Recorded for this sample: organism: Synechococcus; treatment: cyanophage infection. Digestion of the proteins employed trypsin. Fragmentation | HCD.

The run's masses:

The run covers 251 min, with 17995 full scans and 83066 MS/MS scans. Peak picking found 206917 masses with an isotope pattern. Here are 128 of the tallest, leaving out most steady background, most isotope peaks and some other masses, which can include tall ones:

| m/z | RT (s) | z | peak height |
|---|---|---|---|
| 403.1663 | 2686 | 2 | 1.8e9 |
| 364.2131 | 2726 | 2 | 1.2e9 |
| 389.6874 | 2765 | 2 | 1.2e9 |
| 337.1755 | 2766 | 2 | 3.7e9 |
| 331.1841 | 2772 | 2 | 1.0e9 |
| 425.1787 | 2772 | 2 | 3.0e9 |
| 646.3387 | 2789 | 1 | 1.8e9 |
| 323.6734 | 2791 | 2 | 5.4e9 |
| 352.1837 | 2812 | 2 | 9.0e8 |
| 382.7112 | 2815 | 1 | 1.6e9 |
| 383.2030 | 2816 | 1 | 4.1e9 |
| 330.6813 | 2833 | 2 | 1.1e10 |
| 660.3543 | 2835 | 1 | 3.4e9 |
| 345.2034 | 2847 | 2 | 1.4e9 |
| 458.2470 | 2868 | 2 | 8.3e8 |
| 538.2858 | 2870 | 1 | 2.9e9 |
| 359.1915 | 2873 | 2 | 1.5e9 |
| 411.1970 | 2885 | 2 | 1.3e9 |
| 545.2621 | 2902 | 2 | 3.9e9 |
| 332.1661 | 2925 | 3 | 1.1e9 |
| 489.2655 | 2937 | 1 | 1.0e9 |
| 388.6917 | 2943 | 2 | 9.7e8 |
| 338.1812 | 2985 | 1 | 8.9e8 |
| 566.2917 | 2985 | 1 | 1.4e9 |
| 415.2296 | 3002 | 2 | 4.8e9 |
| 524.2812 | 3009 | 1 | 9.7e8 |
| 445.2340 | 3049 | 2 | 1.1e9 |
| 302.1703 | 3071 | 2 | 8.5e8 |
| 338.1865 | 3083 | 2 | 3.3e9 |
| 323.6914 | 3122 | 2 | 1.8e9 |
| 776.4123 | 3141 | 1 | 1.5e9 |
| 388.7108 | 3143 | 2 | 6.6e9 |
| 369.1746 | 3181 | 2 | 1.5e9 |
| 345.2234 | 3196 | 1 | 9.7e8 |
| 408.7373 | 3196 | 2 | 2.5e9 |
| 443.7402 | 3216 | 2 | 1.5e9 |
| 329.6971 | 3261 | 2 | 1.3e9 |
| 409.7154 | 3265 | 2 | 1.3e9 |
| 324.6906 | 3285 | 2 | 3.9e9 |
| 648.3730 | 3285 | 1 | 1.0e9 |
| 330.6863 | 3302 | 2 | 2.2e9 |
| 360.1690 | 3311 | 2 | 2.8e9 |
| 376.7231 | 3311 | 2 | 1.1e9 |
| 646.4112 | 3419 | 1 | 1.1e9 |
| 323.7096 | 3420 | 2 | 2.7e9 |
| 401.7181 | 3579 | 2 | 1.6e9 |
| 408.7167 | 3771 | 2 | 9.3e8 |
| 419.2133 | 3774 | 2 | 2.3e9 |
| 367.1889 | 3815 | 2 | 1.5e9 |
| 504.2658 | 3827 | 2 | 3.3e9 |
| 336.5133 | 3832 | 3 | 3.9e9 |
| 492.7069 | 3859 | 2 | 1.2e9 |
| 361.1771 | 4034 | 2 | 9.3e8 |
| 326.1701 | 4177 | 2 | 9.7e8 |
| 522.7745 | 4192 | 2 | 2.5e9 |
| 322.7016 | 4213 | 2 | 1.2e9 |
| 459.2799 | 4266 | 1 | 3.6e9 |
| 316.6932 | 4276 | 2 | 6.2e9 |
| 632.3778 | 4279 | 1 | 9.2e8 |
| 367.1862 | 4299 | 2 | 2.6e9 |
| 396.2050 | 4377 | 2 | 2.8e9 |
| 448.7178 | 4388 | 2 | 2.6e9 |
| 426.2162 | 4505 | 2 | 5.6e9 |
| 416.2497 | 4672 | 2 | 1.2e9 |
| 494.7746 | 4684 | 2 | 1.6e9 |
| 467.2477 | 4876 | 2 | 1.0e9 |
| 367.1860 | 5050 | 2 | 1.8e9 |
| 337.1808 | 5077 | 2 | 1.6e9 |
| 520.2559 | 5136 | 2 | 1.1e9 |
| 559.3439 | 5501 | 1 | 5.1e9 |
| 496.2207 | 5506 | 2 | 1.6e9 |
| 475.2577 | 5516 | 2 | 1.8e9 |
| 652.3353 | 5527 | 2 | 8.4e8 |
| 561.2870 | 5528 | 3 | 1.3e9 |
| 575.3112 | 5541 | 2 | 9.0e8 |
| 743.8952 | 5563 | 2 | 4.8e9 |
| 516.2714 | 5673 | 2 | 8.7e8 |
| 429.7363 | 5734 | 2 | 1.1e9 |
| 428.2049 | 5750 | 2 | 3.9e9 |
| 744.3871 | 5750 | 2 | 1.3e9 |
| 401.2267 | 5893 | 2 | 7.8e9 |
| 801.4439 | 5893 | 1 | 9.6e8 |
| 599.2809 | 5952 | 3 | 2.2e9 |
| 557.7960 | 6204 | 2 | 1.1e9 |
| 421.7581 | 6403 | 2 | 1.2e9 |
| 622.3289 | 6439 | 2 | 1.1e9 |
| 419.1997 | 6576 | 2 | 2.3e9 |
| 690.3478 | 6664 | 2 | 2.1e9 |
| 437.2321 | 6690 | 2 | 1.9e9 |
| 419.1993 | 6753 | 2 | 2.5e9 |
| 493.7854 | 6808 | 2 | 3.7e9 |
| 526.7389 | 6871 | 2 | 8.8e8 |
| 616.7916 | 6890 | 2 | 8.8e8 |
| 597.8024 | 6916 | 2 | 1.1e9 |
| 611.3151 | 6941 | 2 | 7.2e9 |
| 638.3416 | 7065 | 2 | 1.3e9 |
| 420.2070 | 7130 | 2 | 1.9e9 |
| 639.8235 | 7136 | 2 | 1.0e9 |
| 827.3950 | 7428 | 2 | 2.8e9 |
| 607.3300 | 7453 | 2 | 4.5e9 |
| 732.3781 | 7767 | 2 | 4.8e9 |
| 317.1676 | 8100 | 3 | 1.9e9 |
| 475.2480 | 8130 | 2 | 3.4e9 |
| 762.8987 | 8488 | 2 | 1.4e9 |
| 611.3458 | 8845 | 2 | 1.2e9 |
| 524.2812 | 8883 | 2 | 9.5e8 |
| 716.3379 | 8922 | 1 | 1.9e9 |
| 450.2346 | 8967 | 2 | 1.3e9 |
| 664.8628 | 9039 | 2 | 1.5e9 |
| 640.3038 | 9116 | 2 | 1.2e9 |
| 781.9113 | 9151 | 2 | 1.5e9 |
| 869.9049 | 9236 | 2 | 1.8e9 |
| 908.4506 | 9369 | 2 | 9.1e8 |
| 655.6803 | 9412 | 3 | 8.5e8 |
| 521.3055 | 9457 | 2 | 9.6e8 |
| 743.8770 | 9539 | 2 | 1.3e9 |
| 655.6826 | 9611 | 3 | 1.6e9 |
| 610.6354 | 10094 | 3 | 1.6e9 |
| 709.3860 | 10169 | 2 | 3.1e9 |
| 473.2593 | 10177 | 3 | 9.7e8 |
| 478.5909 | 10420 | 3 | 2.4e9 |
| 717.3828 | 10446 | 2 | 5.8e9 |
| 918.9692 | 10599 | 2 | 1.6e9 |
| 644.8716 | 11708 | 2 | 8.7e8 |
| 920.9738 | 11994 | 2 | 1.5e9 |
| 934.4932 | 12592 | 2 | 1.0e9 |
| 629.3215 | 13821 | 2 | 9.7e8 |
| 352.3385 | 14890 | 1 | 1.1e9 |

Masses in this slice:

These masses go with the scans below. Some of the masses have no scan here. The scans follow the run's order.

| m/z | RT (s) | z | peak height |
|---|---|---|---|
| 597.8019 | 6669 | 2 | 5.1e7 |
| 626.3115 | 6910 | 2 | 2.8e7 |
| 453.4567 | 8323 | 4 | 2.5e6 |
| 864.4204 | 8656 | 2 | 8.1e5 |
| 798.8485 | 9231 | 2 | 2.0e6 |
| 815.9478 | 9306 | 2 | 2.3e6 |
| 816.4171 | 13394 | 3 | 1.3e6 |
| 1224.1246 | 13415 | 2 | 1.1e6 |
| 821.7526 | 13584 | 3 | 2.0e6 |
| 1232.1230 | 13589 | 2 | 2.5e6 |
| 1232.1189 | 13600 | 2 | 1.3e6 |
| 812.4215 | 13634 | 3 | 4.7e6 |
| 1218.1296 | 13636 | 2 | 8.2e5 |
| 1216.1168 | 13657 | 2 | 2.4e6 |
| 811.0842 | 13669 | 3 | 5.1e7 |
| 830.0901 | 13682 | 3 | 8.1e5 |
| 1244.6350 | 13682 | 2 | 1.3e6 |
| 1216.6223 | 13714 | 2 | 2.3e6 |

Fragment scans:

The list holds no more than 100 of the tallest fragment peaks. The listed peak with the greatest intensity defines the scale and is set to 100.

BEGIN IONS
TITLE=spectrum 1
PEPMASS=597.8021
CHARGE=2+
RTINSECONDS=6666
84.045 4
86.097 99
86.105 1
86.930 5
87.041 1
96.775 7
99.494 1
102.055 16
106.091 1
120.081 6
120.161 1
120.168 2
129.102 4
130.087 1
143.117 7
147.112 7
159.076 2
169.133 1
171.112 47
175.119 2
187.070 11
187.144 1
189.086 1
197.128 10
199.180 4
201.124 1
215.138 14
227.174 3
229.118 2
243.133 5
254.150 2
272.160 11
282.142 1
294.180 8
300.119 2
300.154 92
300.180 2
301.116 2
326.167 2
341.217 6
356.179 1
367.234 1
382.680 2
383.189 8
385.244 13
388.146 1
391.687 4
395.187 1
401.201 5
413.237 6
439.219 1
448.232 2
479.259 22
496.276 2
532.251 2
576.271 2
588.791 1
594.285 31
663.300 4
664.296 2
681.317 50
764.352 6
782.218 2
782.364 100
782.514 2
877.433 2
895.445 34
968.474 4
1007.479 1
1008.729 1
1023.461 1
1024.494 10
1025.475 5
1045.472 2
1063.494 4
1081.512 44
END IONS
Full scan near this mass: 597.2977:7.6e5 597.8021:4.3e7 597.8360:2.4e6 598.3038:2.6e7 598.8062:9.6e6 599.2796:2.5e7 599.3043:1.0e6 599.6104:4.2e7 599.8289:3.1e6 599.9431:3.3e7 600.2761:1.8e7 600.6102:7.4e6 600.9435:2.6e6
Peaks accounted for: 147.112 y1 +K | 294.180 y2 +F | 479.259 y4 +GQ | 594.285 y5 +D | 681.317 y6 +S | 782.364 y7 +T | 391.687 y7(2+) | 895.445 y8 +I | 448.232 y8(2+) | 1024.494 y9 +E | 1081.512 y10 +G | 171.112 b2 +IG | 300.154 b3 +E | 413.237 b4 +I | 129.102 y1-H2O | 130.087 y1-NH3 | 576.271 y5-H2O | 663.300 y6-H2O | 664.296 y6-NH3 | 764.352 y7-H2O | 382.680 y7-H2O(2+) | 877.433 y8-H2O | 439.219 y8-H2O(2+) | 1063.494 y10-H2O | 532.251 y10-H2O(2+) | 282.142 b3-H2O | 496.276 b5-H2O | 143.117 a2 | 272.160 a3 | 385.244 a4 | 588.791 p-H2O(2+) | 159.076 int(GE-CO) | 187.070 int(GE) | 187.144 int(IT-CO) | 189.086 int(TS) | 197.128 int(IT-H2O) | 215.138 int(IT) | 243.133 int(EI) | 388.146 int(SDGQ) | 401.201 int(GEIT) | 84.045 imm. E-H2O | 86.097 imm. L/I | 102.055 imm. E | 120.081 imm. F
Candidates, best first:
1) IGEITSDGQFK, probability 99%

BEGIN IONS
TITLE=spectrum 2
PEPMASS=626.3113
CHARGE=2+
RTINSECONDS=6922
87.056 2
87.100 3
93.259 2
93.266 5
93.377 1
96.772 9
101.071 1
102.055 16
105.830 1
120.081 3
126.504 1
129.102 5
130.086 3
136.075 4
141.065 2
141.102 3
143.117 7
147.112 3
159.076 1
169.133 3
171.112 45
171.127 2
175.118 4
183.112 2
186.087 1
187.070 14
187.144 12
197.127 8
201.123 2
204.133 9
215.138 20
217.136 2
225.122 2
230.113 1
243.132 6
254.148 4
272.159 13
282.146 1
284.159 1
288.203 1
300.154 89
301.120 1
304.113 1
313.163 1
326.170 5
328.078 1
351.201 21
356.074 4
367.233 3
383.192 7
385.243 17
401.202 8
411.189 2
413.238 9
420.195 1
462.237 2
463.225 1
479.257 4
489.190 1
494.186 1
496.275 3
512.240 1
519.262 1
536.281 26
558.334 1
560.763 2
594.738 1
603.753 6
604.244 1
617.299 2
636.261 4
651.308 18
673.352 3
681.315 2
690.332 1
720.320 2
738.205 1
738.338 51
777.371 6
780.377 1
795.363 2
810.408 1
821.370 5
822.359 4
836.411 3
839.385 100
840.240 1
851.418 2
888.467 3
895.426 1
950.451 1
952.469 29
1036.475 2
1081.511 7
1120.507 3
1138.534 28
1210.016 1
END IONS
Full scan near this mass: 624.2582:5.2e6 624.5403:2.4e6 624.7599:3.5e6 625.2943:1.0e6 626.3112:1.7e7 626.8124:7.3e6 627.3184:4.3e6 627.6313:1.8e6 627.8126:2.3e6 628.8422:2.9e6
Peaks accounted for: no ion series assigned
Candidates, best first: no peptide assigned

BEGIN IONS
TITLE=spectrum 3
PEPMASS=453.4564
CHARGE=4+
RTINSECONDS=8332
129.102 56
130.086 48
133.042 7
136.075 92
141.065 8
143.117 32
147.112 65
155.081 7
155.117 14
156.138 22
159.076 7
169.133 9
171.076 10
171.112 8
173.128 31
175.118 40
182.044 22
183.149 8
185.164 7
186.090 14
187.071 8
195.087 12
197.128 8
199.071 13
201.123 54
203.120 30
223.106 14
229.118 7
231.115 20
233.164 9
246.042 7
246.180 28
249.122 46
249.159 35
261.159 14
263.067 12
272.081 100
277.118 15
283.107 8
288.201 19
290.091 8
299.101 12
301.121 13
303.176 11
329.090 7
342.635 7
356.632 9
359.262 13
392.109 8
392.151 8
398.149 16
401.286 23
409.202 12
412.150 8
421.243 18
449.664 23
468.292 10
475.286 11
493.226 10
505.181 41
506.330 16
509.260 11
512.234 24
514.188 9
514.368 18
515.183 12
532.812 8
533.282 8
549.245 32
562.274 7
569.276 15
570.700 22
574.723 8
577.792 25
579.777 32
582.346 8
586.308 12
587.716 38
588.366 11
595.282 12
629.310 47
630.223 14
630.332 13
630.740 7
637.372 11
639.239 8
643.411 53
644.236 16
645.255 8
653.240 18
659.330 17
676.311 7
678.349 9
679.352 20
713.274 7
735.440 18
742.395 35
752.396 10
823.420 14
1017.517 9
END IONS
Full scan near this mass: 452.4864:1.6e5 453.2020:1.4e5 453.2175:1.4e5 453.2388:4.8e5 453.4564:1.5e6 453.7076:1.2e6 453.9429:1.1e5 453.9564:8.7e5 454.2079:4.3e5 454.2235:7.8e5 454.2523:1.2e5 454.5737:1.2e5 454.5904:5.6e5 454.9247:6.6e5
Peaks accounted for: 147.112 y1 +K | 246.180 y2 +V | 359.262 y3 +L | 506.330 y4 +F | 637.372 y5 +M | 752.396 y6 +D | 1017.517 y9 +GHA | 509.260 y9(2+) | 577.792 y10(2+) +H | 659.330 y11(2+) +Y | 493.226 y12(3+) +C(+57.02) | 512.234 y13(3+) +G | 277.118 b2 +FE | 587.716 b10(2+) | 392.151 b10(3+) | 653.240 b11(2+) +M | 129.102 y1-H2O | 130.086 y1-NH3 | 569.276 y10-NH3(2+) | 644.236 b11-H2O(2+) | 249.122 a2 | 133.042 imm. C(cam) | 136.075 imm. Y
Candidates, best first:
1) FEGC(+57.02)YHGHADMFLVK, probability 99%

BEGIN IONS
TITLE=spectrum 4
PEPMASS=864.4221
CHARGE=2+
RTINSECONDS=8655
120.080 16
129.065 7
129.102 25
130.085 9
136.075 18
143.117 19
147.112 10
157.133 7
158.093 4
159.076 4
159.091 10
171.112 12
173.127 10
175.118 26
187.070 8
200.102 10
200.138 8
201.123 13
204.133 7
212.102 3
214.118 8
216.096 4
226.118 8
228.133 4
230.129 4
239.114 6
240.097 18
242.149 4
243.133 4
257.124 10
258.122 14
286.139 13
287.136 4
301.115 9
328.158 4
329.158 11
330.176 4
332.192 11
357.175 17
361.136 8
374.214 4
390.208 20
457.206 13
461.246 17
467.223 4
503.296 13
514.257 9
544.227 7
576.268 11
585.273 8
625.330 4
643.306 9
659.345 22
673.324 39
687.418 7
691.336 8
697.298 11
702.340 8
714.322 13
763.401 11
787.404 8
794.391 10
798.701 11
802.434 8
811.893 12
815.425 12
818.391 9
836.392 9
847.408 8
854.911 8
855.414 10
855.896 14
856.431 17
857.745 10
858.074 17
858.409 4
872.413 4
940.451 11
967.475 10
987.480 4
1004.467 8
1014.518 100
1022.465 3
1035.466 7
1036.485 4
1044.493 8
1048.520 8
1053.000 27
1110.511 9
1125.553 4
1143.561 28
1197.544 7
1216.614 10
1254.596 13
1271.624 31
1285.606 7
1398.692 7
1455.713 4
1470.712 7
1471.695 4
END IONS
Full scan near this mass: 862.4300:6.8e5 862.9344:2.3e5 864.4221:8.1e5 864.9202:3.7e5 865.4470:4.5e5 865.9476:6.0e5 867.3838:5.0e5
Peaks accounted for: 175.118 y1 +R | 390.208 y3 +TN | 503.296 y4 +I | 687.418 y6 +AL | 802.434 y7 +D | 1014.518 y9 +PD | 1143.561 y10 +E | 1271.624 y11 +Q | 1470.712 y13 +AQ | 258.122 b2 +WA | 329.158 b3 +A | 585.273 b5 +QQ | 714.322 b6 +E | 158.093 y1-NH3 | 1125.553 y10-H2O | 1254.596 y11-NH3 | 691.336 y12-H2O(2+) | 697.298 b6-NH3 | 230.129 a2 | 855.414 p-H2O(2+) | 855.896 p-NH3(2+) | 328.158 int(AQQ) | 457.206 int(AQQE) | 159.091 imm. W
Candidates, best first:
1) WAAQQEPDDALITNR, probability 99%

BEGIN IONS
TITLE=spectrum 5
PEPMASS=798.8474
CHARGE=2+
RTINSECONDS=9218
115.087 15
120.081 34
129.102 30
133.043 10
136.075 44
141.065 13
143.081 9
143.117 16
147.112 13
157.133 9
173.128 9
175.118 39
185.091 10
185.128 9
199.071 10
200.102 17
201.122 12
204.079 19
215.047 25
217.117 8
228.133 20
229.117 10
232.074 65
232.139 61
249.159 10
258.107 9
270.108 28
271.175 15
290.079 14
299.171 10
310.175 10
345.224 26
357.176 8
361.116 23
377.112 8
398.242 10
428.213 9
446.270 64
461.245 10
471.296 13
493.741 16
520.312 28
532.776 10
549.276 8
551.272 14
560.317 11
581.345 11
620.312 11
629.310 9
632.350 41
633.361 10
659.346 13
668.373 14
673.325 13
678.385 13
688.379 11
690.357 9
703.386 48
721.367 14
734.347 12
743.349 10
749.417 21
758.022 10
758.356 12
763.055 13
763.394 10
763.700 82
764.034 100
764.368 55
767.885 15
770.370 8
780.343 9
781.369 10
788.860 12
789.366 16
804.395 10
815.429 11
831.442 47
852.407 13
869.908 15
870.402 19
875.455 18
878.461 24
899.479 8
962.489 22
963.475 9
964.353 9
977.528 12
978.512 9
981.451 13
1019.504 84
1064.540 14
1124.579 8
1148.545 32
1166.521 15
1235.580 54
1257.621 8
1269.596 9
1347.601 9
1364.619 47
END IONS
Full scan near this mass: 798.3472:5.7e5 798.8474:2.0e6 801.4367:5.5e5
Peaks accounted for: 175.118 y1 +R | 232.139 y2 +G | 345.224 y3 +I | 446.270 y4 +T | 632.350 y5 +W | 703.386 y6 +A | 831.442 y7 +Q | 962.489 y8 +M | 1019.504 y9 +G | 1148.545 y10 +E | 1235.580 y11 +S | 1364.619 y12 +E | 232.074 b2 +AC(+57.02) | 361.116 b3 +E | 964.353 b9 | 1347.601 y12-NH3 | 204.079 a2 | 377.112 int(C(+57.02)ES) | 133.043 imm. C(cam)
Candidates, best first:
1) AC(+57.02)ESEGMQAWTIGR selected as M+1, probability 99%

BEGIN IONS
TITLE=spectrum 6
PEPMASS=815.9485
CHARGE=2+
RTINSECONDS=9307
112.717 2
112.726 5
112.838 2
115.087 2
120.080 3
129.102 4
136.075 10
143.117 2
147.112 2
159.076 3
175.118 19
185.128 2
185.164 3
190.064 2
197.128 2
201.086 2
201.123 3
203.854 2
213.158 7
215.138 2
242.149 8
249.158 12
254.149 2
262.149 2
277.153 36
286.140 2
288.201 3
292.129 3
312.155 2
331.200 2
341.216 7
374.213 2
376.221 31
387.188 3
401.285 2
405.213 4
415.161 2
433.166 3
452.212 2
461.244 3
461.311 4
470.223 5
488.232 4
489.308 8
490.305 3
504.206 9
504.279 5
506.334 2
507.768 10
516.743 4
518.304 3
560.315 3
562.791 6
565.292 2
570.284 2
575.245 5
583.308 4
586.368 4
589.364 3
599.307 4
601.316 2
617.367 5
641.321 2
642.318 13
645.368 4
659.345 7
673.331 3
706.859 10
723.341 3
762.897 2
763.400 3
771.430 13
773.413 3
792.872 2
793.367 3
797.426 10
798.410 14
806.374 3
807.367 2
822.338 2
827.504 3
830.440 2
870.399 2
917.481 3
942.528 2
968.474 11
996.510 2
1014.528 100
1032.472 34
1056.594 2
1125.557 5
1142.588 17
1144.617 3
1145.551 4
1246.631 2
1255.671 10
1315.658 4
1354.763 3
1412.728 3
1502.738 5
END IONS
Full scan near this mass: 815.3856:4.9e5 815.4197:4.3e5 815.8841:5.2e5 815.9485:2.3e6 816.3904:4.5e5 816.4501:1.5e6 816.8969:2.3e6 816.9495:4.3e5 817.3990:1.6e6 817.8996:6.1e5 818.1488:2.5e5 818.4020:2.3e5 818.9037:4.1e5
Peaks accounted for: 175.118 y1 +R | 262.149 y2 +S | 917.481 y9 | 1014.528 y10 +P | 507.768 y10(2+) | 1142.588 y11 +Q | 1255.671 y12 +L | 277.153 b2 +YL | 376.221 b3 +V | 489.308 b4 +L | 617.367 b5 +Q | 996.510 y10-H2O | 1125.557 y11-NH3 | 562.791 y11-H2O(2+) | 249.158 a2 | 461.311 a4 | 159.076 int(TG) | 185.164 int(LV-CO) | 213.158 int(LV) | 242.149 int(LQ) | 341.216 int(VLQ) | 136.075 imm. Y
Candidates, best first:
1) YLVLQPTGQGVNVSR, probability 90%

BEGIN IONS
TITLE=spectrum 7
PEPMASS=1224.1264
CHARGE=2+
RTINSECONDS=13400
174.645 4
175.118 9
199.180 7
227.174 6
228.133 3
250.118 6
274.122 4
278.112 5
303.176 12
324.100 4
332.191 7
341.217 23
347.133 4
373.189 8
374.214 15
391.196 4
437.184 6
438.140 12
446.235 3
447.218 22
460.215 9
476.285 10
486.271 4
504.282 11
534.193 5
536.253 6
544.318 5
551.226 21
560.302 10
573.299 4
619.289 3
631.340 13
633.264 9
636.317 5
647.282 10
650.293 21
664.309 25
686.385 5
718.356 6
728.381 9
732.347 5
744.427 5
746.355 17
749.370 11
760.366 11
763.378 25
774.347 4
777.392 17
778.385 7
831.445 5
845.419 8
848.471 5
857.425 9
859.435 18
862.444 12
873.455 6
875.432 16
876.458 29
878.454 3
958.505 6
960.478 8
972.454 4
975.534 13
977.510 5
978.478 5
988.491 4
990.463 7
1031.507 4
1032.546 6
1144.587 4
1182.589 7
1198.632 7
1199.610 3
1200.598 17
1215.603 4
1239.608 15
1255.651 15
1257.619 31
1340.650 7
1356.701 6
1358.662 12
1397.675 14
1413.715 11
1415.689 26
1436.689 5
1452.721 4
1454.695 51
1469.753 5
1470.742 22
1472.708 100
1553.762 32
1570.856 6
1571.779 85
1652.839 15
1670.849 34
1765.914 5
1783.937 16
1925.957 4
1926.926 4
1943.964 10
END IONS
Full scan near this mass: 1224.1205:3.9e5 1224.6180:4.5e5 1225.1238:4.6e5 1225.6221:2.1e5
Peaks accounted for: 175.118 y1 +R | 303.176 y3 +GA | 374.214 y4 +A | 544.318 y6 +GI | 875.432 y8 +EW(+15.99) | 990.463 y9 +D | 1200.598 y11 +PL | 1257.619 y12 +G | 1358.662 y13 +T | 1415.689 y14 +G | 1472.708 y15 +G | 1571.779 y16 +V | 1670.849 y17 +V | 1783.937 y18 +L | 1943.964 y19 +C(+57.02) | 227.174 b2 +LI | 341.217 b3 +N | 504.282 b4 +Y | 664.309 b5 +C(+57.02) | 777.392 b6 +L | 876.458 b7 +V | 975.534 b8 +V | 1032.546 b9 +G | 857.425 y8-H2O | 972.454 y9-H2O | 1182.589 y11-H2O | 1239.608 y12-H2O | 1340.650 y13-H2O | 1397.675 y14-H2O | 1454.695 y15-H2O | 1553.762 y16-H2O | 1652.839 y17-H2O | 1765.914 y18-H2O | 1925.957 y19-H2O | 1926.926 y19-NH3 | 486.271 b4-H2O | 647.282 b5-NH3 | 760.366 b6-NH3 | 859.435 b7-NH3 | 958.505 b8-NH3 | 199.180 a2 | 476.285 a4 | 636.317 a5 | 848.471 a7 | 1215.603 p-NH3(2+) | 228.133 int(IN) | 250.118 int(NY-CO) | 274.122 int(C(+57.02)L) | 278.112 int(NY) | 324.100 int(YC(+57.02)) | 373.189 int(C(+57.02)LV) | 391.196 int(INY) | 437.184 int(YC(+57.02)L) | 438.140 int(NYC(+57.02)) | 536.253 int(YC(+57.02)LV) | 551.226 int(INYC(+57.02))
Candidates, best first:
1) LINYC(+57.02)LVVGGTGPLDEW(+15.99)GIAGAR, probability 75%
2) anything else, probability 25%

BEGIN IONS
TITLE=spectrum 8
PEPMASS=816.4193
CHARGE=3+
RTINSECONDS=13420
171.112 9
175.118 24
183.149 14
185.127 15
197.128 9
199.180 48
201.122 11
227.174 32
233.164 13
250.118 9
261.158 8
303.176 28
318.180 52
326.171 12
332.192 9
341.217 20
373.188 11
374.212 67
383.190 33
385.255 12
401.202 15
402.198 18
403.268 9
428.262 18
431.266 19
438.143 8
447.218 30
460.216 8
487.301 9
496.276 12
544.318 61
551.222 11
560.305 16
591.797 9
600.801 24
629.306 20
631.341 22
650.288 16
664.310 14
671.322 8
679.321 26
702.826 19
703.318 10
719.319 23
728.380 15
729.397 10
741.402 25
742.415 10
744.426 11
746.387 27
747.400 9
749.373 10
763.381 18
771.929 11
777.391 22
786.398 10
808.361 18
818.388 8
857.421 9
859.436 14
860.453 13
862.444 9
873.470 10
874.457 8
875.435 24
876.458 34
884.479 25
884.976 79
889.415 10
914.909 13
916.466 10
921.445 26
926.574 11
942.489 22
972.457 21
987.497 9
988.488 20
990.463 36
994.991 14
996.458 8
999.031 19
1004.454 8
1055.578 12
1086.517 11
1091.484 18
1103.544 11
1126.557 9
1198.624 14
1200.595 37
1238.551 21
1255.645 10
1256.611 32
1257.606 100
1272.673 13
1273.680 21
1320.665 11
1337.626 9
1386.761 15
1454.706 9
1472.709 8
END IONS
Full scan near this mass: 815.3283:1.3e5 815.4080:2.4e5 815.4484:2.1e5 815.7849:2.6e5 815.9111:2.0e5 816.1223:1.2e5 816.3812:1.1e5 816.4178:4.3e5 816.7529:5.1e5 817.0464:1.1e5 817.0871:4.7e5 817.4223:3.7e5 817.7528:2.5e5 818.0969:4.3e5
Peaks accounted for: 175.118 y1 +R | 303.176 y3 +GA | 374.212 y4 +A | 487.301 y5 +I | 544.318 y6 +G | 746.387 y7 +W(+15.99) | 875.435 y8 +E | 990.463 y9 +D | 1103.544 y10 +L | 1200.595 y11 +P | 600.801 y11(2+) | 1257.606 y12 +G | 629.306 y12(2+) | 1472.709 y15 +GGT | 786.398 y16(2+) +V | 227.174 b2 +LI | 341.217 b3 +N | 664.310 b5 +YC(+57.02) | 777.391 b6 +L | 876.458 b7 +V | 857.421 y8-H2O | 972.457 y9-H2O | 1086.517 y10-NH3 | 591.797 y11-H2O(2+) | 671.322 y13-NH3(2+) | 1454.706 y15-H2O | 859.436 b7-NH3 | 199.180 a2 | 326.171 int(PLD) | 373.188 int(C(+57.02)LV) | 383.190 int(GPLD) | 438.143 int(NYC(+57.02)) | 551.222 int(INYC(+57.02))
Candidates, best first:
1) LINYC(+57.02)LVVGGTGPLDEW(+15.99)GIAGAR, probability 75%
2) anything else, probability 25%

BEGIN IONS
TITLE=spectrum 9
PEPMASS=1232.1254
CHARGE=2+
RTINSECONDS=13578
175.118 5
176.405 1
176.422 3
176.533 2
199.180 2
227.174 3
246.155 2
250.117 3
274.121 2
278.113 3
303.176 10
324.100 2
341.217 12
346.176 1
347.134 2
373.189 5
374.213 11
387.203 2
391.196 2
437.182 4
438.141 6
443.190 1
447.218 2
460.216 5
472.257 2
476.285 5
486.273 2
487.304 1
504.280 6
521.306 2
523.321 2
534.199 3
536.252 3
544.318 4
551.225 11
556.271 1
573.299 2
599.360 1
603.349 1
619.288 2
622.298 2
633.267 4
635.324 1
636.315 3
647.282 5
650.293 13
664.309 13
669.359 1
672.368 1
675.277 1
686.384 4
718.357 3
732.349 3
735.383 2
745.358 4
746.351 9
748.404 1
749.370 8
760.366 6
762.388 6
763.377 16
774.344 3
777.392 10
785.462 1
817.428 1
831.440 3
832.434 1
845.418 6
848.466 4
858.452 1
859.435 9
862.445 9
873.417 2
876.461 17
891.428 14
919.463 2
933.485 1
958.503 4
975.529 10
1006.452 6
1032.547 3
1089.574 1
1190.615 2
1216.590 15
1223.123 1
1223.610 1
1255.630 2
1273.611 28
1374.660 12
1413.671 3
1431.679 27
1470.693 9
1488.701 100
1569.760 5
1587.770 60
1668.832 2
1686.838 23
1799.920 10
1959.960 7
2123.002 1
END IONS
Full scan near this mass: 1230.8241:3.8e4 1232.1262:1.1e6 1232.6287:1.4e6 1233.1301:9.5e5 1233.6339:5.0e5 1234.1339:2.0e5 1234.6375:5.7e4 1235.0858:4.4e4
Peaks accounted for: 175.118 y1 +R | 246.155 y2 +A | 303.176 y3 +G | 374.213 y4 +A | 544.318 y6 +GI | 762.388 y7 +W(+31.99) | 891.428 y8 +E | 1006.452 y9 +D | 1216.590 y11 +PL | 1273.611 y12 +G | 1374.660 y13 +T | 1431.679 y14 +G | 1488.701 y15 +G | 1587.770 y16 +V | 1686.838 y17 +V | 1799.920 y18 +L | 1959.960 y19 +C(+57.02) | 2123.002 y20 +Y | 227.174 b2 +LI | 341.217 b3 +N | 504.280 b4 +Y | 664.309 b5 +C(+57.02) | 777.392 b6 +L | 876.461 b7 +V | 975.529 b8 +V | 1032.547 b9 +G | 1089.574 b10 +G | 1190.615 b11 +T | 745.358 y7-NH3 | 873.417 y8-H2O | 1413.671 y14-H2O | 1470.693 y15-H2O | 1569.760 y16-H2O | 1668.832 y17-H2O | 486.273 b4-H2O | 647.282 b5-NH3 | 760.366 b6-NH3 | 858.452 b7-H2O | 859.435 b7-NH3 | 958.503 b8-NH3 | 199.180 a2 | 476.285 a4 | 636.315 a5 | 848.466 a7 | 1223.610 p-NH3(2+) | 250.117 int(NY-CO) | 274.121 int(C(+57.02)L) | 278.113 int(NY) | 324.100 int(YC(+57.02)) | 373.189 int(C(+57.02)LV) | 391.196 int(INY) | 437.182 int(YC(+57.02)L) | 438.141 int(NYC(+57.02)) | 460.216 int(W(+31.99)GIA) | 472.257 int(C(+57.02)LVV) | 536.252 int(YC(+57.02)LV) | 551.225 int(INYC(+57.02))
Candidates, best first:
1) LINYC(+57.02)LVVGGTGPLDEW(+31.99)GIAGAR, probability 90%

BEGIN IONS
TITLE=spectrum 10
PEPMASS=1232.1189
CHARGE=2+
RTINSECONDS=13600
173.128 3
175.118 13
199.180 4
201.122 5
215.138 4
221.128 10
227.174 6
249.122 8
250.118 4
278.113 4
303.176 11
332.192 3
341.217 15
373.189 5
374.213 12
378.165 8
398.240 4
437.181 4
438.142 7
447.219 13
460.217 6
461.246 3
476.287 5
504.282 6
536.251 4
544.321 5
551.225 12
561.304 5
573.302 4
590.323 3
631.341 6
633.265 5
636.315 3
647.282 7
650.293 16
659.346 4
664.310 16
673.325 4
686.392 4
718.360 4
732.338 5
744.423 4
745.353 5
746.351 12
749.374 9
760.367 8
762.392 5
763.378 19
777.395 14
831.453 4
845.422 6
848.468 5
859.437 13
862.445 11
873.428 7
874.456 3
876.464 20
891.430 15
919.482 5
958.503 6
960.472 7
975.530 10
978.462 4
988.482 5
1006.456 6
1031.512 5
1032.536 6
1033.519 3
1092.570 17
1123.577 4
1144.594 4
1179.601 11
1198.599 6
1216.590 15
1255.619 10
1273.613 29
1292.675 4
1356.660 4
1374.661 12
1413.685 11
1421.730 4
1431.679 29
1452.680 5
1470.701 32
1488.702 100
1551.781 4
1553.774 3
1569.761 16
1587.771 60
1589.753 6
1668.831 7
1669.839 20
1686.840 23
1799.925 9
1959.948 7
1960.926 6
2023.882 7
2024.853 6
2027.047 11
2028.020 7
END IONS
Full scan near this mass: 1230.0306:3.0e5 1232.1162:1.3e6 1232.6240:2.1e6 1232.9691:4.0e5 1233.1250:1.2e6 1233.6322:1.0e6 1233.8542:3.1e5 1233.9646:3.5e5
Same precursor as scan 9 and at about the same time. Recurring here: that scan's y12, y13, y14, y15, y16, y17, y18 and y19.
Peaks accounted for: 175.118 y1 +R | 303.176 y3 +GA | 374.213 y4 +A | 544.321 y6 +GI | 762.392 y7 +W(+31.99) | 891.430 y8 +E | 1006.456 y9 +D | 1216.590 y11 +PL | 1273.613 y12 +G | 1374.661 y13 +T | 1431.679 y14 +G | 1488.702 y15 +G | 1587.771 y16 +V | 1686.840 y17 +V | 1799.925 y18 +L | 1959.948 y19 +C(+57.02) | 227.174 b2 +LI | 341.217 b3 +N | 504.282 b4 +Y | 664.310 b5 +C(+57.02) | 777.395 b6 +L | 876.464 b7 +V | 975.530 b8 +V | 745.353 y7-NH3 | 1356.660 y13-H2O | 1470.701 y15-H2O | 1569.761 y16-H2O | 1668.831 y17-H2O | 647.282 b5-NH3 | 760.367 b6-NH3 | 859.437 b7-NH3 | 958.503 b8-NH3 | 199.180 a2 | 476.287 a4 | 636.315 a5 | 848.468 a7 | 250.118 int(NY-CO) | 278.113 int(NY) | 373.189 int(C(+57.02)LV) | 437.181 int(YC(+57.02)L) | 438.142 int(NYC(+57.02)) | 460.217 int(W(+31.99)GIA) | 536.251 int(YC(+57.02)LV) | 551.225 int(INYC(+57.02))
Candidates, best first:
1) LINYC(+57.02)LVVGGTGPLDEW(+31.99)GIAGAR, probability 90%

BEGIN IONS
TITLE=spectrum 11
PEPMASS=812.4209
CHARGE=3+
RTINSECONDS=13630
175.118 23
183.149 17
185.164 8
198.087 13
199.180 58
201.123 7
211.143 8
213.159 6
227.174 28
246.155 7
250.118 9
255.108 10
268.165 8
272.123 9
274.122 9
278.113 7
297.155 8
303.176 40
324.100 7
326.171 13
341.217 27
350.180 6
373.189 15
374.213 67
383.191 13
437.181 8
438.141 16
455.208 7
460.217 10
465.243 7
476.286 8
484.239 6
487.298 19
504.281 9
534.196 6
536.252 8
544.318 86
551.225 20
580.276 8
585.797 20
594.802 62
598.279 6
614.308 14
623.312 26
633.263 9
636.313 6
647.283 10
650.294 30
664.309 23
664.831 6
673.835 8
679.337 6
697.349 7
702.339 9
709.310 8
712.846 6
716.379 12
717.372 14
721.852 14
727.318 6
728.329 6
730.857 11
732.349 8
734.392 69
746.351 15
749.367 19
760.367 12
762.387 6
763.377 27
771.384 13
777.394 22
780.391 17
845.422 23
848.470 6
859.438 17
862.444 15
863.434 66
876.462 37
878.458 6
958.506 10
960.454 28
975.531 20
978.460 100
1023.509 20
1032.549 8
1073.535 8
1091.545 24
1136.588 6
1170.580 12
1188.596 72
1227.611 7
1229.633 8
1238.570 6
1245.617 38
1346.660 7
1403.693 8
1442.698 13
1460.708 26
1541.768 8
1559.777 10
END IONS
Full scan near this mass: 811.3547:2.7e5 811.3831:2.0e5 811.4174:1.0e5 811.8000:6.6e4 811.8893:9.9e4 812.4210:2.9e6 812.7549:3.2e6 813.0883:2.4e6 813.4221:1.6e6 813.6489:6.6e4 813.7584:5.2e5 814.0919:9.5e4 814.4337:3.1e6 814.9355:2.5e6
Relative to scan 10, this peptide measures about 27.98 Da lighter. Shared peaks include scan 10's b5, b6, b7, b8, y1, y3, y4 and y6. Shifted by that mass: that scan's y8 to 863.434, y9 to 978.460, y11 to 1188.596, y12 to 1245.617, y13 to 1346.660.
Peaks accounted for: 175.118 y1 +R | 246.155 y2 +A | 303.176 y3 +G | 374.213 y4 +A | 487.298 y5 +I | 544.318 y6 +G | 734.392 y7 +W(+3.99) | 863.434 y8 +E | 978.460 y9 +D | 1091.545 y10 +L | 1188.596 y11 +P | 594.802 y11(2+) | 1245.617 y12 +G | 623.312 y12(2+) | 1346.660 y13 +T | 673.835 y13(2+) | 1403.693 y14 +G | 1460.708 y15 +G | 730.857 y15(2+) | 1559.777 y16 +V | 780.391 y16(2+) | 227.174 b2 +LI | 341.217 b3 +N | 504.281 b4 +Y | 664.309 b5 +C(+57.02) | 777.394 b6 +L | 876.462 b7 +V | 975.531 b8 +V | 1032.549 b9 +G | 717.372 y7-NH3 | 845.422 y8-H2O | 960.454 y9-H2O | 1073.535 y10-H2O | 1170.580 y11-H2O | 585.797 y11-H2O(2+) | 1227.611 y12-H2O | 614.308 y12-H2O(2+) | 664.831 y13-H2O(2+) | 1442.698 y15-H2O | 721.852 y15-H2O(2+) | 1541.768 y16-H2O | 771.384 y16-H2O(2+) | 647.283 b5-NH3 | 760.367 b6-NH3 | 859.438 b7-NH3 | 958.506 b8-NH3 | 1229.633 b12-H2O | 199.180 a2 | 476.286 a4 | 636.313 a5 | 848.470 a7 | 183.149 int(PL-CO) | 185.164 int(LV-CO) | 211.143 int(PL) | 213.159 int(LV) | 250.118 int(NY-CO) | 268.165 int(GPL) | 274.122 int(C(+57.02)L) | 278.113 int(NY) | 324.100 int(YC(+57.02)) | 326.171 int(PLD) | 373.189 int(C(+57.02)LV) | 383.191 int(GPLD) | 437.181 int(YC(+57.02)L) | 438.141 int(NYC(+57.02)) | 536.252 int(YC(+57.02)LV) | 551.225 int(INYC(+57.02))
Candidates, best first:
1) LINYC(+57.02)LVVGGTGPLDEW(+3.99)GIAGAR, probability 90%

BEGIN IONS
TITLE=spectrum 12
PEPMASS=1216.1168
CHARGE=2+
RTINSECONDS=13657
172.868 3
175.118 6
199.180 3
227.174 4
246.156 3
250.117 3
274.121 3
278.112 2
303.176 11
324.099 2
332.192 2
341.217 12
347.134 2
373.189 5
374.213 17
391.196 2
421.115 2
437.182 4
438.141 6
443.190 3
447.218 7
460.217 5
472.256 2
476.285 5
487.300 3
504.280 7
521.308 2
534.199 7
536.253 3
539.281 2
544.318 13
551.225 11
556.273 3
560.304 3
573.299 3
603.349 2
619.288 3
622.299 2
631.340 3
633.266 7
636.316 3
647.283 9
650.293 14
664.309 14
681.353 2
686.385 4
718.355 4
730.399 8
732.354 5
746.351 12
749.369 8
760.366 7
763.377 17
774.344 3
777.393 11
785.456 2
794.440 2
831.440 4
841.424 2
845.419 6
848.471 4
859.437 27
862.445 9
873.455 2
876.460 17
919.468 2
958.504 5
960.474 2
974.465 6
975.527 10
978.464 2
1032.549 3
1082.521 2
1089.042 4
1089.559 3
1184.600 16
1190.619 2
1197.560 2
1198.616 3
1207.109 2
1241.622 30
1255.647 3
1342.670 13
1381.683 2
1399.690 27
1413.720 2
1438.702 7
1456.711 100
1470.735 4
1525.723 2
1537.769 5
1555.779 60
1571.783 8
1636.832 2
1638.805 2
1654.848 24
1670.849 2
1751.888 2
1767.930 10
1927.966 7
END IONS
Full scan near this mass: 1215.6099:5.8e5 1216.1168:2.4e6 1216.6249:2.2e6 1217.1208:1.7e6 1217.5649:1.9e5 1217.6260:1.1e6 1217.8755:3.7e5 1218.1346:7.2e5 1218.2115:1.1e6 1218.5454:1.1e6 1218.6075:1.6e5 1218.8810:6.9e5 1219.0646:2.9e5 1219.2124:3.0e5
Compared with scan 11, this peptide measures about 4.02 Da lighter. Recurring here: that scan's b8, b9, y1, y2, y3, y4, y5 and y6. Shifted by that mass: scan 11's y11 to 1184.600, y12 to 1241.622, y14 to 1399.690, y15 to 1456.711, y16 to 1555.779.
Peaks accounted for: 175.118 y1 +R | 246.156 y2 +A | 303.176 y3 +G | 374.213 y4 +A | 487.300 y5 +I | 544.318 y6 +G | 730.399 y7 +W | 859.437 y8 +E | 974.465 y9 +D | 1184.600 y11 +PL | 1241.622 y12 +G | 1342.670 y13 +T | 1399.690 y14 +G | 1456.711 y15 +G | 1555.779 y16 +V | 1654.848 y17 +V | 1767.930 y18 +L | 1927.966 y19 +C(+57.02) | 227.174 b2 +LI | 341.217 b3 +N | 504.280 b4 +Y | 664.309 b5 +C(+57.02) | 777.393 b6 +L | 876.460 b7 +V | 975.527 b8 +V | 1032.549 b9 +G | 1190.619 b11 +GT | 841.424 y8-H2O | 1381.683 y14-H2O | 1438.702 y15-H2O | 1537.769 y16-H2O | 1636.832 y17-H2O | 647.283 b5-NH3 | 760.366 b6-NH3 | 958.504 b8-NH3 | 199.180 a2 | 476.285 a4 | 636.316 a5 | 848.471 a7 | 1207.109 p-H2O(2+) | 250.117 int(NY-CO) | 274.121 int(C(+57.02)L) | 278.112 int(NY) | 324.099 int(YC(+57.02)) | 373.189 int(C(+57.02)LV) | 391.196 int(INY) | 437.182 int(YC(+57.02)L) | 438.141 int(NYC(+57.02)) | 472.256 int(C(+57.02)LVV) | 536.253 int(YC(+57.02)LV) | 551.225 int(INYC(+57.02))
Candidates, best first:
1) LINYC(+57.02)LVVGGTGPLDEWGIAGAR, probability 90%

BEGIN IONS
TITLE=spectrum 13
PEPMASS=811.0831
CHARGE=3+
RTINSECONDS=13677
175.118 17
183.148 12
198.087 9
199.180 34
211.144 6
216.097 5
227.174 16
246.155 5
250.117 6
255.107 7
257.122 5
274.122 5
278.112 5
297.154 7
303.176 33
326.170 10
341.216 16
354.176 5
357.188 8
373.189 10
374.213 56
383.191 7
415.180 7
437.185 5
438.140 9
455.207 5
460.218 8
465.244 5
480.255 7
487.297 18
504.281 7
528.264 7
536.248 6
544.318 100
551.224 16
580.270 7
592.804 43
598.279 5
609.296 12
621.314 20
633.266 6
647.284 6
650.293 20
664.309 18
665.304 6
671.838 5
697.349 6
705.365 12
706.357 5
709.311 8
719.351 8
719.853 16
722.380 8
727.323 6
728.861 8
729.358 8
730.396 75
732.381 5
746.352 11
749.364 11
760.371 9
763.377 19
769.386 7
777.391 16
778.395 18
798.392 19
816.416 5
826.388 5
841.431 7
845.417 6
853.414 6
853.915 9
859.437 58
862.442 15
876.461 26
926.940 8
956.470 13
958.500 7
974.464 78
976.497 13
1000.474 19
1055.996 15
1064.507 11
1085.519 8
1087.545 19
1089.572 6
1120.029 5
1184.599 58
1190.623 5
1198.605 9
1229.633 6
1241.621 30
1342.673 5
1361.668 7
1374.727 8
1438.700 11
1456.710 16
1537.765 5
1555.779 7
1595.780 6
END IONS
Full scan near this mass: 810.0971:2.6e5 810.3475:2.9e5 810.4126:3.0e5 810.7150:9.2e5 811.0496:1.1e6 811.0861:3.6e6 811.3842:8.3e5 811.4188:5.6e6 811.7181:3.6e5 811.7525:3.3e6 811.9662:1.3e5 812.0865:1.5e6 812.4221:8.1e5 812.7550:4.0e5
Same neutral mass as scan 12, at another charge and at about the same time. Recurring here: that scan's y7, y8, y9, y11, y12, y13, y15 and y16.
Peaks accounted for: 175.118 y1 +R | 246.155 y2 +A | 303.176 y3 +G | 374.213 y4 +A | 487.297 y5 +I | 544.318 y6 +G | 730.396 y7 +W | 859.437 y8 +E | 974.464 y9 +D | 1087.545 y10 +L | 1184.599 y11 +P | 592.804 y11(2+) | 1241.621 y12 +G | 621.314 y12(2+) | 1342.673 y13 +T | 671.838 y13(2+) | 1456.710 y15 +GG | 728.861 y15(2+) | 1555.779 y16 +V | 778.395 y16(2+) | 227.174 b2 +LI | 341.216 b3 +N | 504.281 b4 +Y | 664.309 b5 +C(+57.02) | 777.391 b6 +L | 876.461 b7 +V | 1089.572 b10 +VGG | 1190.623 b11 +T | 357.188 y4-NH3 | 841.431 y8-H2O | 1438.700 y15-H2O | 719.853 y15-H2O(2+) | 1537.765 y16-H2O | 769.386 y16-H2O(2+) | 647.284 b5-NH3 | 760.371 b6-NH3 | 958.500 b8-NH3 | 1229.633 b12-H2O | 199.180 a2 | 183.148 int(PL-CO) | 198.087 int(GGT-H2O) | 211.144 int(PL) | 216.097 int(GGT) | 250.117 int(NY-CO) | 274.122 int(C(+57.02)L) | 278.112 int(NY) | 326.170 int(PLD) | 373.189 int(C(+57.02)LV) | 383.191 int(GPLD) | 437.185 int(YC(+57.02)L) | 438.140 int(NYC(+57.02)) | 536.248 int(YC(+57.02)LV) | 551.224 int(INYC(+57.02)) | 729.358 y15(2+)+i
Candidates, best first:
1) LINYC(+57.02)LVVGGTGPLDEWGIAGAR, probability 99%

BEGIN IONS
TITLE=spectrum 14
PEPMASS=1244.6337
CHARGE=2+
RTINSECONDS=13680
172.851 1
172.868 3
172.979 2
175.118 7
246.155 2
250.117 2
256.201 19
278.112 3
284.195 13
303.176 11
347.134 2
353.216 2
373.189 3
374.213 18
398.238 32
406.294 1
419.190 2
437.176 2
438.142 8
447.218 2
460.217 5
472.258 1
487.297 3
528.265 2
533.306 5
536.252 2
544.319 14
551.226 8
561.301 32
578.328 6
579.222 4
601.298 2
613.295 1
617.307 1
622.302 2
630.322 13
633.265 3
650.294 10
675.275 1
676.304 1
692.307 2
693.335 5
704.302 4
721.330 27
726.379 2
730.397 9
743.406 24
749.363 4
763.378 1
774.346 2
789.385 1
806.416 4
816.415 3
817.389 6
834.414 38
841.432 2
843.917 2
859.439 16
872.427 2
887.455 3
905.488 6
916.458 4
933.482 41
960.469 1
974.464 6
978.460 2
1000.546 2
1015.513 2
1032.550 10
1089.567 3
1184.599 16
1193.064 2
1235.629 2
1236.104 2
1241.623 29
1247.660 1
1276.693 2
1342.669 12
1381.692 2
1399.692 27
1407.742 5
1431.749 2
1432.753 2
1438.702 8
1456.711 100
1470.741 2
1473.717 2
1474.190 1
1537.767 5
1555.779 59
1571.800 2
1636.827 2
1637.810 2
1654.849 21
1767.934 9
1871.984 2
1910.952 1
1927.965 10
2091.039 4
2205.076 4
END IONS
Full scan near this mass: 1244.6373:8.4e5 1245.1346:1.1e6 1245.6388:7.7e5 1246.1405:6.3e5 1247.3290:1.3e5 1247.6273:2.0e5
Compared with scan 13, the neutral mass is about 57.03 Da heavier. The peaks in common include that scan's y7, y8, y9, y11, y12, y13, y15 and y16. Moved by the same mass: scan 13's b2 to 284.195, b3 to 398.238, b4 to 561.301, b5 to 721.330, b6 to 834.414.
Peaks accounted for: 175.118 y1 +R | 246.155 y2 +A | 303.176 y3 +G | 374.213 y4 +A | 487.297 y5 +I | 544.319 y6 +G | 730.397 y7 +W | 859.439 y8 +E | 974.464 y9 +D | 1184.599 y11 +PL | 1241.623 y12 +G | 1342.669 y13 +T | 1399.692 y14 +G | 1456.711 y15 +G | 1555.779 y16 +V | 1654.849 y17 +V | 1767.934 y18 +L | 1927.965 y19 +C(+57.02) | 2091.039 y20 +Y | 2205.076 y21 +N | 284.195 b2 +(+57.02)-LI | 398.238 b3 +N | 561.301 b4 +Y | 721.330 b5 +C(+57.02) | 834.414 b6 +L | 933.482 b7 +V | 1032.550 b8 +V | 1089.567 b9 +G | 841.432 y8-H2O | 1438.702 y15-H2O | 1537.767 y16-H2O | 1636.827 y17-H2O | 1637.810 y17-NH3 | 704.302 b5-NH3 | 817.389 b6-NH3 | 916.458 b7-NH3 | 256.201 a2 | 533.306 a4 | 693.335 a5 | 806.416 a6 | 905.488 a7 | 1235.629 p-H2O(2+) | 250.117 int(NY-CO) | 278.112 int(NY) | 373.189 int(C(+57.02)LV) | 438.142 int(NYC(+57.02)) | 472.258 int(C(+57.02)LVV) | 536.252 int(YC(+57.02)LV) | 551.226 int(INYC(+57.02))
Candidates, best first:
1) (+57.02)-LINYC(+57.02)LVVGGTGPLDEWGIAGAR, probability 70%
2) anything else, probability 30%

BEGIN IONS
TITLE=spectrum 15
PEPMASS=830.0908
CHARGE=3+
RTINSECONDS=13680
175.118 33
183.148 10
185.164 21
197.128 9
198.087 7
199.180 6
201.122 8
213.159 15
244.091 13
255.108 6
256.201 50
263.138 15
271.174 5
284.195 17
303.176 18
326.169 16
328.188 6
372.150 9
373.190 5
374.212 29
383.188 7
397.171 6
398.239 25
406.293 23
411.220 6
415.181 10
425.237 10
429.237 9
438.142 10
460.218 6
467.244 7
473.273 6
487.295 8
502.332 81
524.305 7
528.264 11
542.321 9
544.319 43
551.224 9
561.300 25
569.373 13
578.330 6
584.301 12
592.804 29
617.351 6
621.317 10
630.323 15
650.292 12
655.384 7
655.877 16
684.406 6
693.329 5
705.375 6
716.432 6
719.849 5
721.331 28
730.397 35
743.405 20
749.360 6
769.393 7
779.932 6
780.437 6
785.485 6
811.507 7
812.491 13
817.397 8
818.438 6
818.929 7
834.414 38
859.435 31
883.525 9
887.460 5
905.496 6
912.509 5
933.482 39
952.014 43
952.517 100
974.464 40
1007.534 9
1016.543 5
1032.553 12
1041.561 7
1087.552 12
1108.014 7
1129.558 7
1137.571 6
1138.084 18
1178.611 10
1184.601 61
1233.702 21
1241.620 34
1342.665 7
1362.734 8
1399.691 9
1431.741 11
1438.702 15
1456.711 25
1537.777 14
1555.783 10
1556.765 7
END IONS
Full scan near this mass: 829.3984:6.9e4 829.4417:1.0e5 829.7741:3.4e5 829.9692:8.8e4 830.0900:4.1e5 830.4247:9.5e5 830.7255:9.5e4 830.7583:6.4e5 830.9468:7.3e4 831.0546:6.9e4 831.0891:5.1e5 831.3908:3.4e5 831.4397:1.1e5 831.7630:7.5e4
Against scan 13, this peptide measures about 57.02 Da heavier. Recurring here: scan 13's y10, y11, y11(2+), y12, y12(2+), y13, y15 and y16. Moved by the same mass: that scan's b2 to 284.195, b3 to 398.239, b4 to 561.300, b5 to 721.331, b6 to 834.414.
Peaks accounted for: 175.118 y1 +R | 303.176 y3 +GA | 374.212 y4 +A | 487.295 y5 +I | 544.319 y6 +G | 730.397 y7 +W | 859.435 y8 +E | 974.464 y9 +D | 1087.552 y10 +L | 1184.601 y11 +P | 592.804 y11(2+) | 1241.620 y12 +G | 621.317 y12(2+) | 1342.665 y13 +T | 1399.691 y14 +G | 1456.711 y15 +G | 1555.783 y16 +V | 284.195 b2 +(+57.02)-LI | 398.239 b3 +N | 561.300 b4 +Y | 721.331 b5 +C(+57.02) | 834.414 b6 +L | 933.482 b7 +V | 1032.553 b8 +V | 1438.702 y15-H2O | 719.849 y15-H2O(2+) | 1537.777 y16-H2O | 769.393 y16-H2O(2+) | 818.929 y17-H2O(2+) | 1129.558 b10-NH3 | 256.201 a2 | 185.164 int(LV-CO) | 213.159 int(LV) | 326.169 int(PLD) | 373.190 int(C(+57.02)LV) | 383.188 int(GPLD) | 438.142 int(NYC(+57.02)) | 551.224 int(INYC(+57.02))
Candidates, best first:
1) (+57.02)-LINYC(+57.02)LVVGGTGPLDEWGIAGAR, probability 60%
2) anything else, probability 40%

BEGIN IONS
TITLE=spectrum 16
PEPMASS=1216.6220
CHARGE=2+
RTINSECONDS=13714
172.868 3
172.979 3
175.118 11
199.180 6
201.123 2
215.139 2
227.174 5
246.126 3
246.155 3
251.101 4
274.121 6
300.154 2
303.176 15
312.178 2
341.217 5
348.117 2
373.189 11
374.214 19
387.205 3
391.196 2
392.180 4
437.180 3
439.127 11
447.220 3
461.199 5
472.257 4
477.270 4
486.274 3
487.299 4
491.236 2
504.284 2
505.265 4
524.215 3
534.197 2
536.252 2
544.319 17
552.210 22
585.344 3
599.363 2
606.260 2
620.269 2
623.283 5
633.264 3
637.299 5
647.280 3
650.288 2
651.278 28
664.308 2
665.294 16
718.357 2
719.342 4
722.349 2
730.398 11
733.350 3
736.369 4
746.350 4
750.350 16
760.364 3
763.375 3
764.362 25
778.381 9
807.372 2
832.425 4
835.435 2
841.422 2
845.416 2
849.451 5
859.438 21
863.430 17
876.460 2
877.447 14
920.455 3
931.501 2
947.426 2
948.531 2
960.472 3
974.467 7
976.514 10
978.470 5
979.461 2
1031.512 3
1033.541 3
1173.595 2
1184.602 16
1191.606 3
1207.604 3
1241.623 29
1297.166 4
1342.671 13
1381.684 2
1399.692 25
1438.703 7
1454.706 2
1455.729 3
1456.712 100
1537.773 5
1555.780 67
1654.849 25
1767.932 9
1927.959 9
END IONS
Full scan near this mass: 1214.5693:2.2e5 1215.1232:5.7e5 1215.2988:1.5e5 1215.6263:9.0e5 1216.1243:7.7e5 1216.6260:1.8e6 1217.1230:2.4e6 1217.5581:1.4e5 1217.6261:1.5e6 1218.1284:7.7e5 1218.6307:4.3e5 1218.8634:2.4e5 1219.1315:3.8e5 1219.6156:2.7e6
Against scan 13, the neutral mass is about 1.00 Da heavier. Shared peaks include scan 13's y7, y8, y9, y11, y12, y13, y15 and y16. Moved by the same mass: that scan's b6 to 778.381, b7 to 877.447, b11 to 1191.606.
Peaks accounted for: 175.118 y1 +R | 246.155 y2 +A | 303.176 y3 +G | 374.214 y4 +A | 487.299 y5 +I | 544.319 y6 +G | 730.398 y7 +W | 859.438 y8 +E | 974.467 y9 +D | 1184.602 y11 +PL | 1241.623 y12 +G | 1342.671 y13 +T | 1399.692 y14 +G | 1456.712 y15 +G | 1555.780 y16 +V | 1654.849 y17 +V | 1767.932 y18 +L | 1927.959 y19 +C(+57.02) | 227.174 b2 +LI | 505.265 b4 +N(+0.98)Y | 665.294 b5 +C(+57.02) | 778.381 b6 +L | 877.447 b7 +V | 976.514 b8 +V | 1033.541 b9 +G | 1191.606 b11 +GT | 841.422 y8-H2O | 1381.684 y14-H2O | 1438.703 y15-H2O | 1537.773 y16-H2O | 647.280 b5-H2O | 760.364 b6-H2O | 1173.595 b11-H2O | 199.180 a2 | 477.270 a4 | 637.299 a5 | 849.451 a7 | 1207.604 p-H2O(2+) | 246.126 int(C(+57.02)L-CO) | 274.121 int(C(+57.02)L) | 373.189 int(C(+57.02)LV) | 392.180 int(IN(+0.98)Y) | 439.127 int(N(+0.98)YC(+57.02)) | 472.257 int(C(+57.02)LVV) | 536.252 int(YC(+57.02)LV) | 552.210 int(IN(+0.98)YC(+57.02))
Candidates, best first:
1) LIN(+0.98)YC(+57.02)LVVGGTGPLDEWGIAGAR, probability 60%
2) anything else, probability 40%

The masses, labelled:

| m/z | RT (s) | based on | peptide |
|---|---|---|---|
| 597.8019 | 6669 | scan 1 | IGEITSDGQFK |
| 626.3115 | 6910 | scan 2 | unassigned |
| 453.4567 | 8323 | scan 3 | FEGC(+57.02)YHGHADMFLVK |
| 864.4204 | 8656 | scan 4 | WAAQQEPDDALITNR |
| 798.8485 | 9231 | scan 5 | AC(+57.02)ESEGMQAWTIGR selected as M+1 |
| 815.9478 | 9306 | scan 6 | YLVLQPTGQGVNVSR |
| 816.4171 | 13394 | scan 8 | LINYC(+57.02)LVVGGTGPLDEW(+15.99)GIAGAR (uncertain) |
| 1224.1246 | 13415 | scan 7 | LINYC(+57.02)LVVGGTGPLDEW(+15.99)GIAGAR (uncertain) |
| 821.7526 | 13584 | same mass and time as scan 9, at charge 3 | LINYC(+57.02)LVVGGTGPLDEW(+31.99)GIAGAR |
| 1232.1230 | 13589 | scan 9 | LINYC(+57.02)LVVGGTGPLDEW(+31.99)GIAGAR |
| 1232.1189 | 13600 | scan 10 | LINYC(+57.02)LVVGGTGPLDEW(+31.99)GIAGAR |
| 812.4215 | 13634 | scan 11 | LINYC(+57.02)LVVGGTGPLDEW(+3.99)GIAGAR |
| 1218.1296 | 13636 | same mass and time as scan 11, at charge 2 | LINYC(+57.02)LVVGGTGPLDEW(+3.99)GIAGAR |
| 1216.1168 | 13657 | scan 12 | LINYC(+57.02)LVVGGTGPLDEWGIAGAR |
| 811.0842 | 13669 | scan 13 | LINYC(+57.02)LVVGGTGPLDEWGIAGAR |
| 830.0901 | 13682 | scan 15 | (+57.02)-LINYC(+57.02)LVVGGTGPLDEWGIAGAR (uncertain) |
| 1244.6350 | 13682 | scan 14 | (+57.02)-LINYC(+57.02)LVVGGTGPLDEWGIAGAR (uncertain) |
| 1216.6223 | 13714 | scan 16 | LIN(+0.98)YC(+57.02)LVVGGTGPLDEWGIAGAR (uncertain) |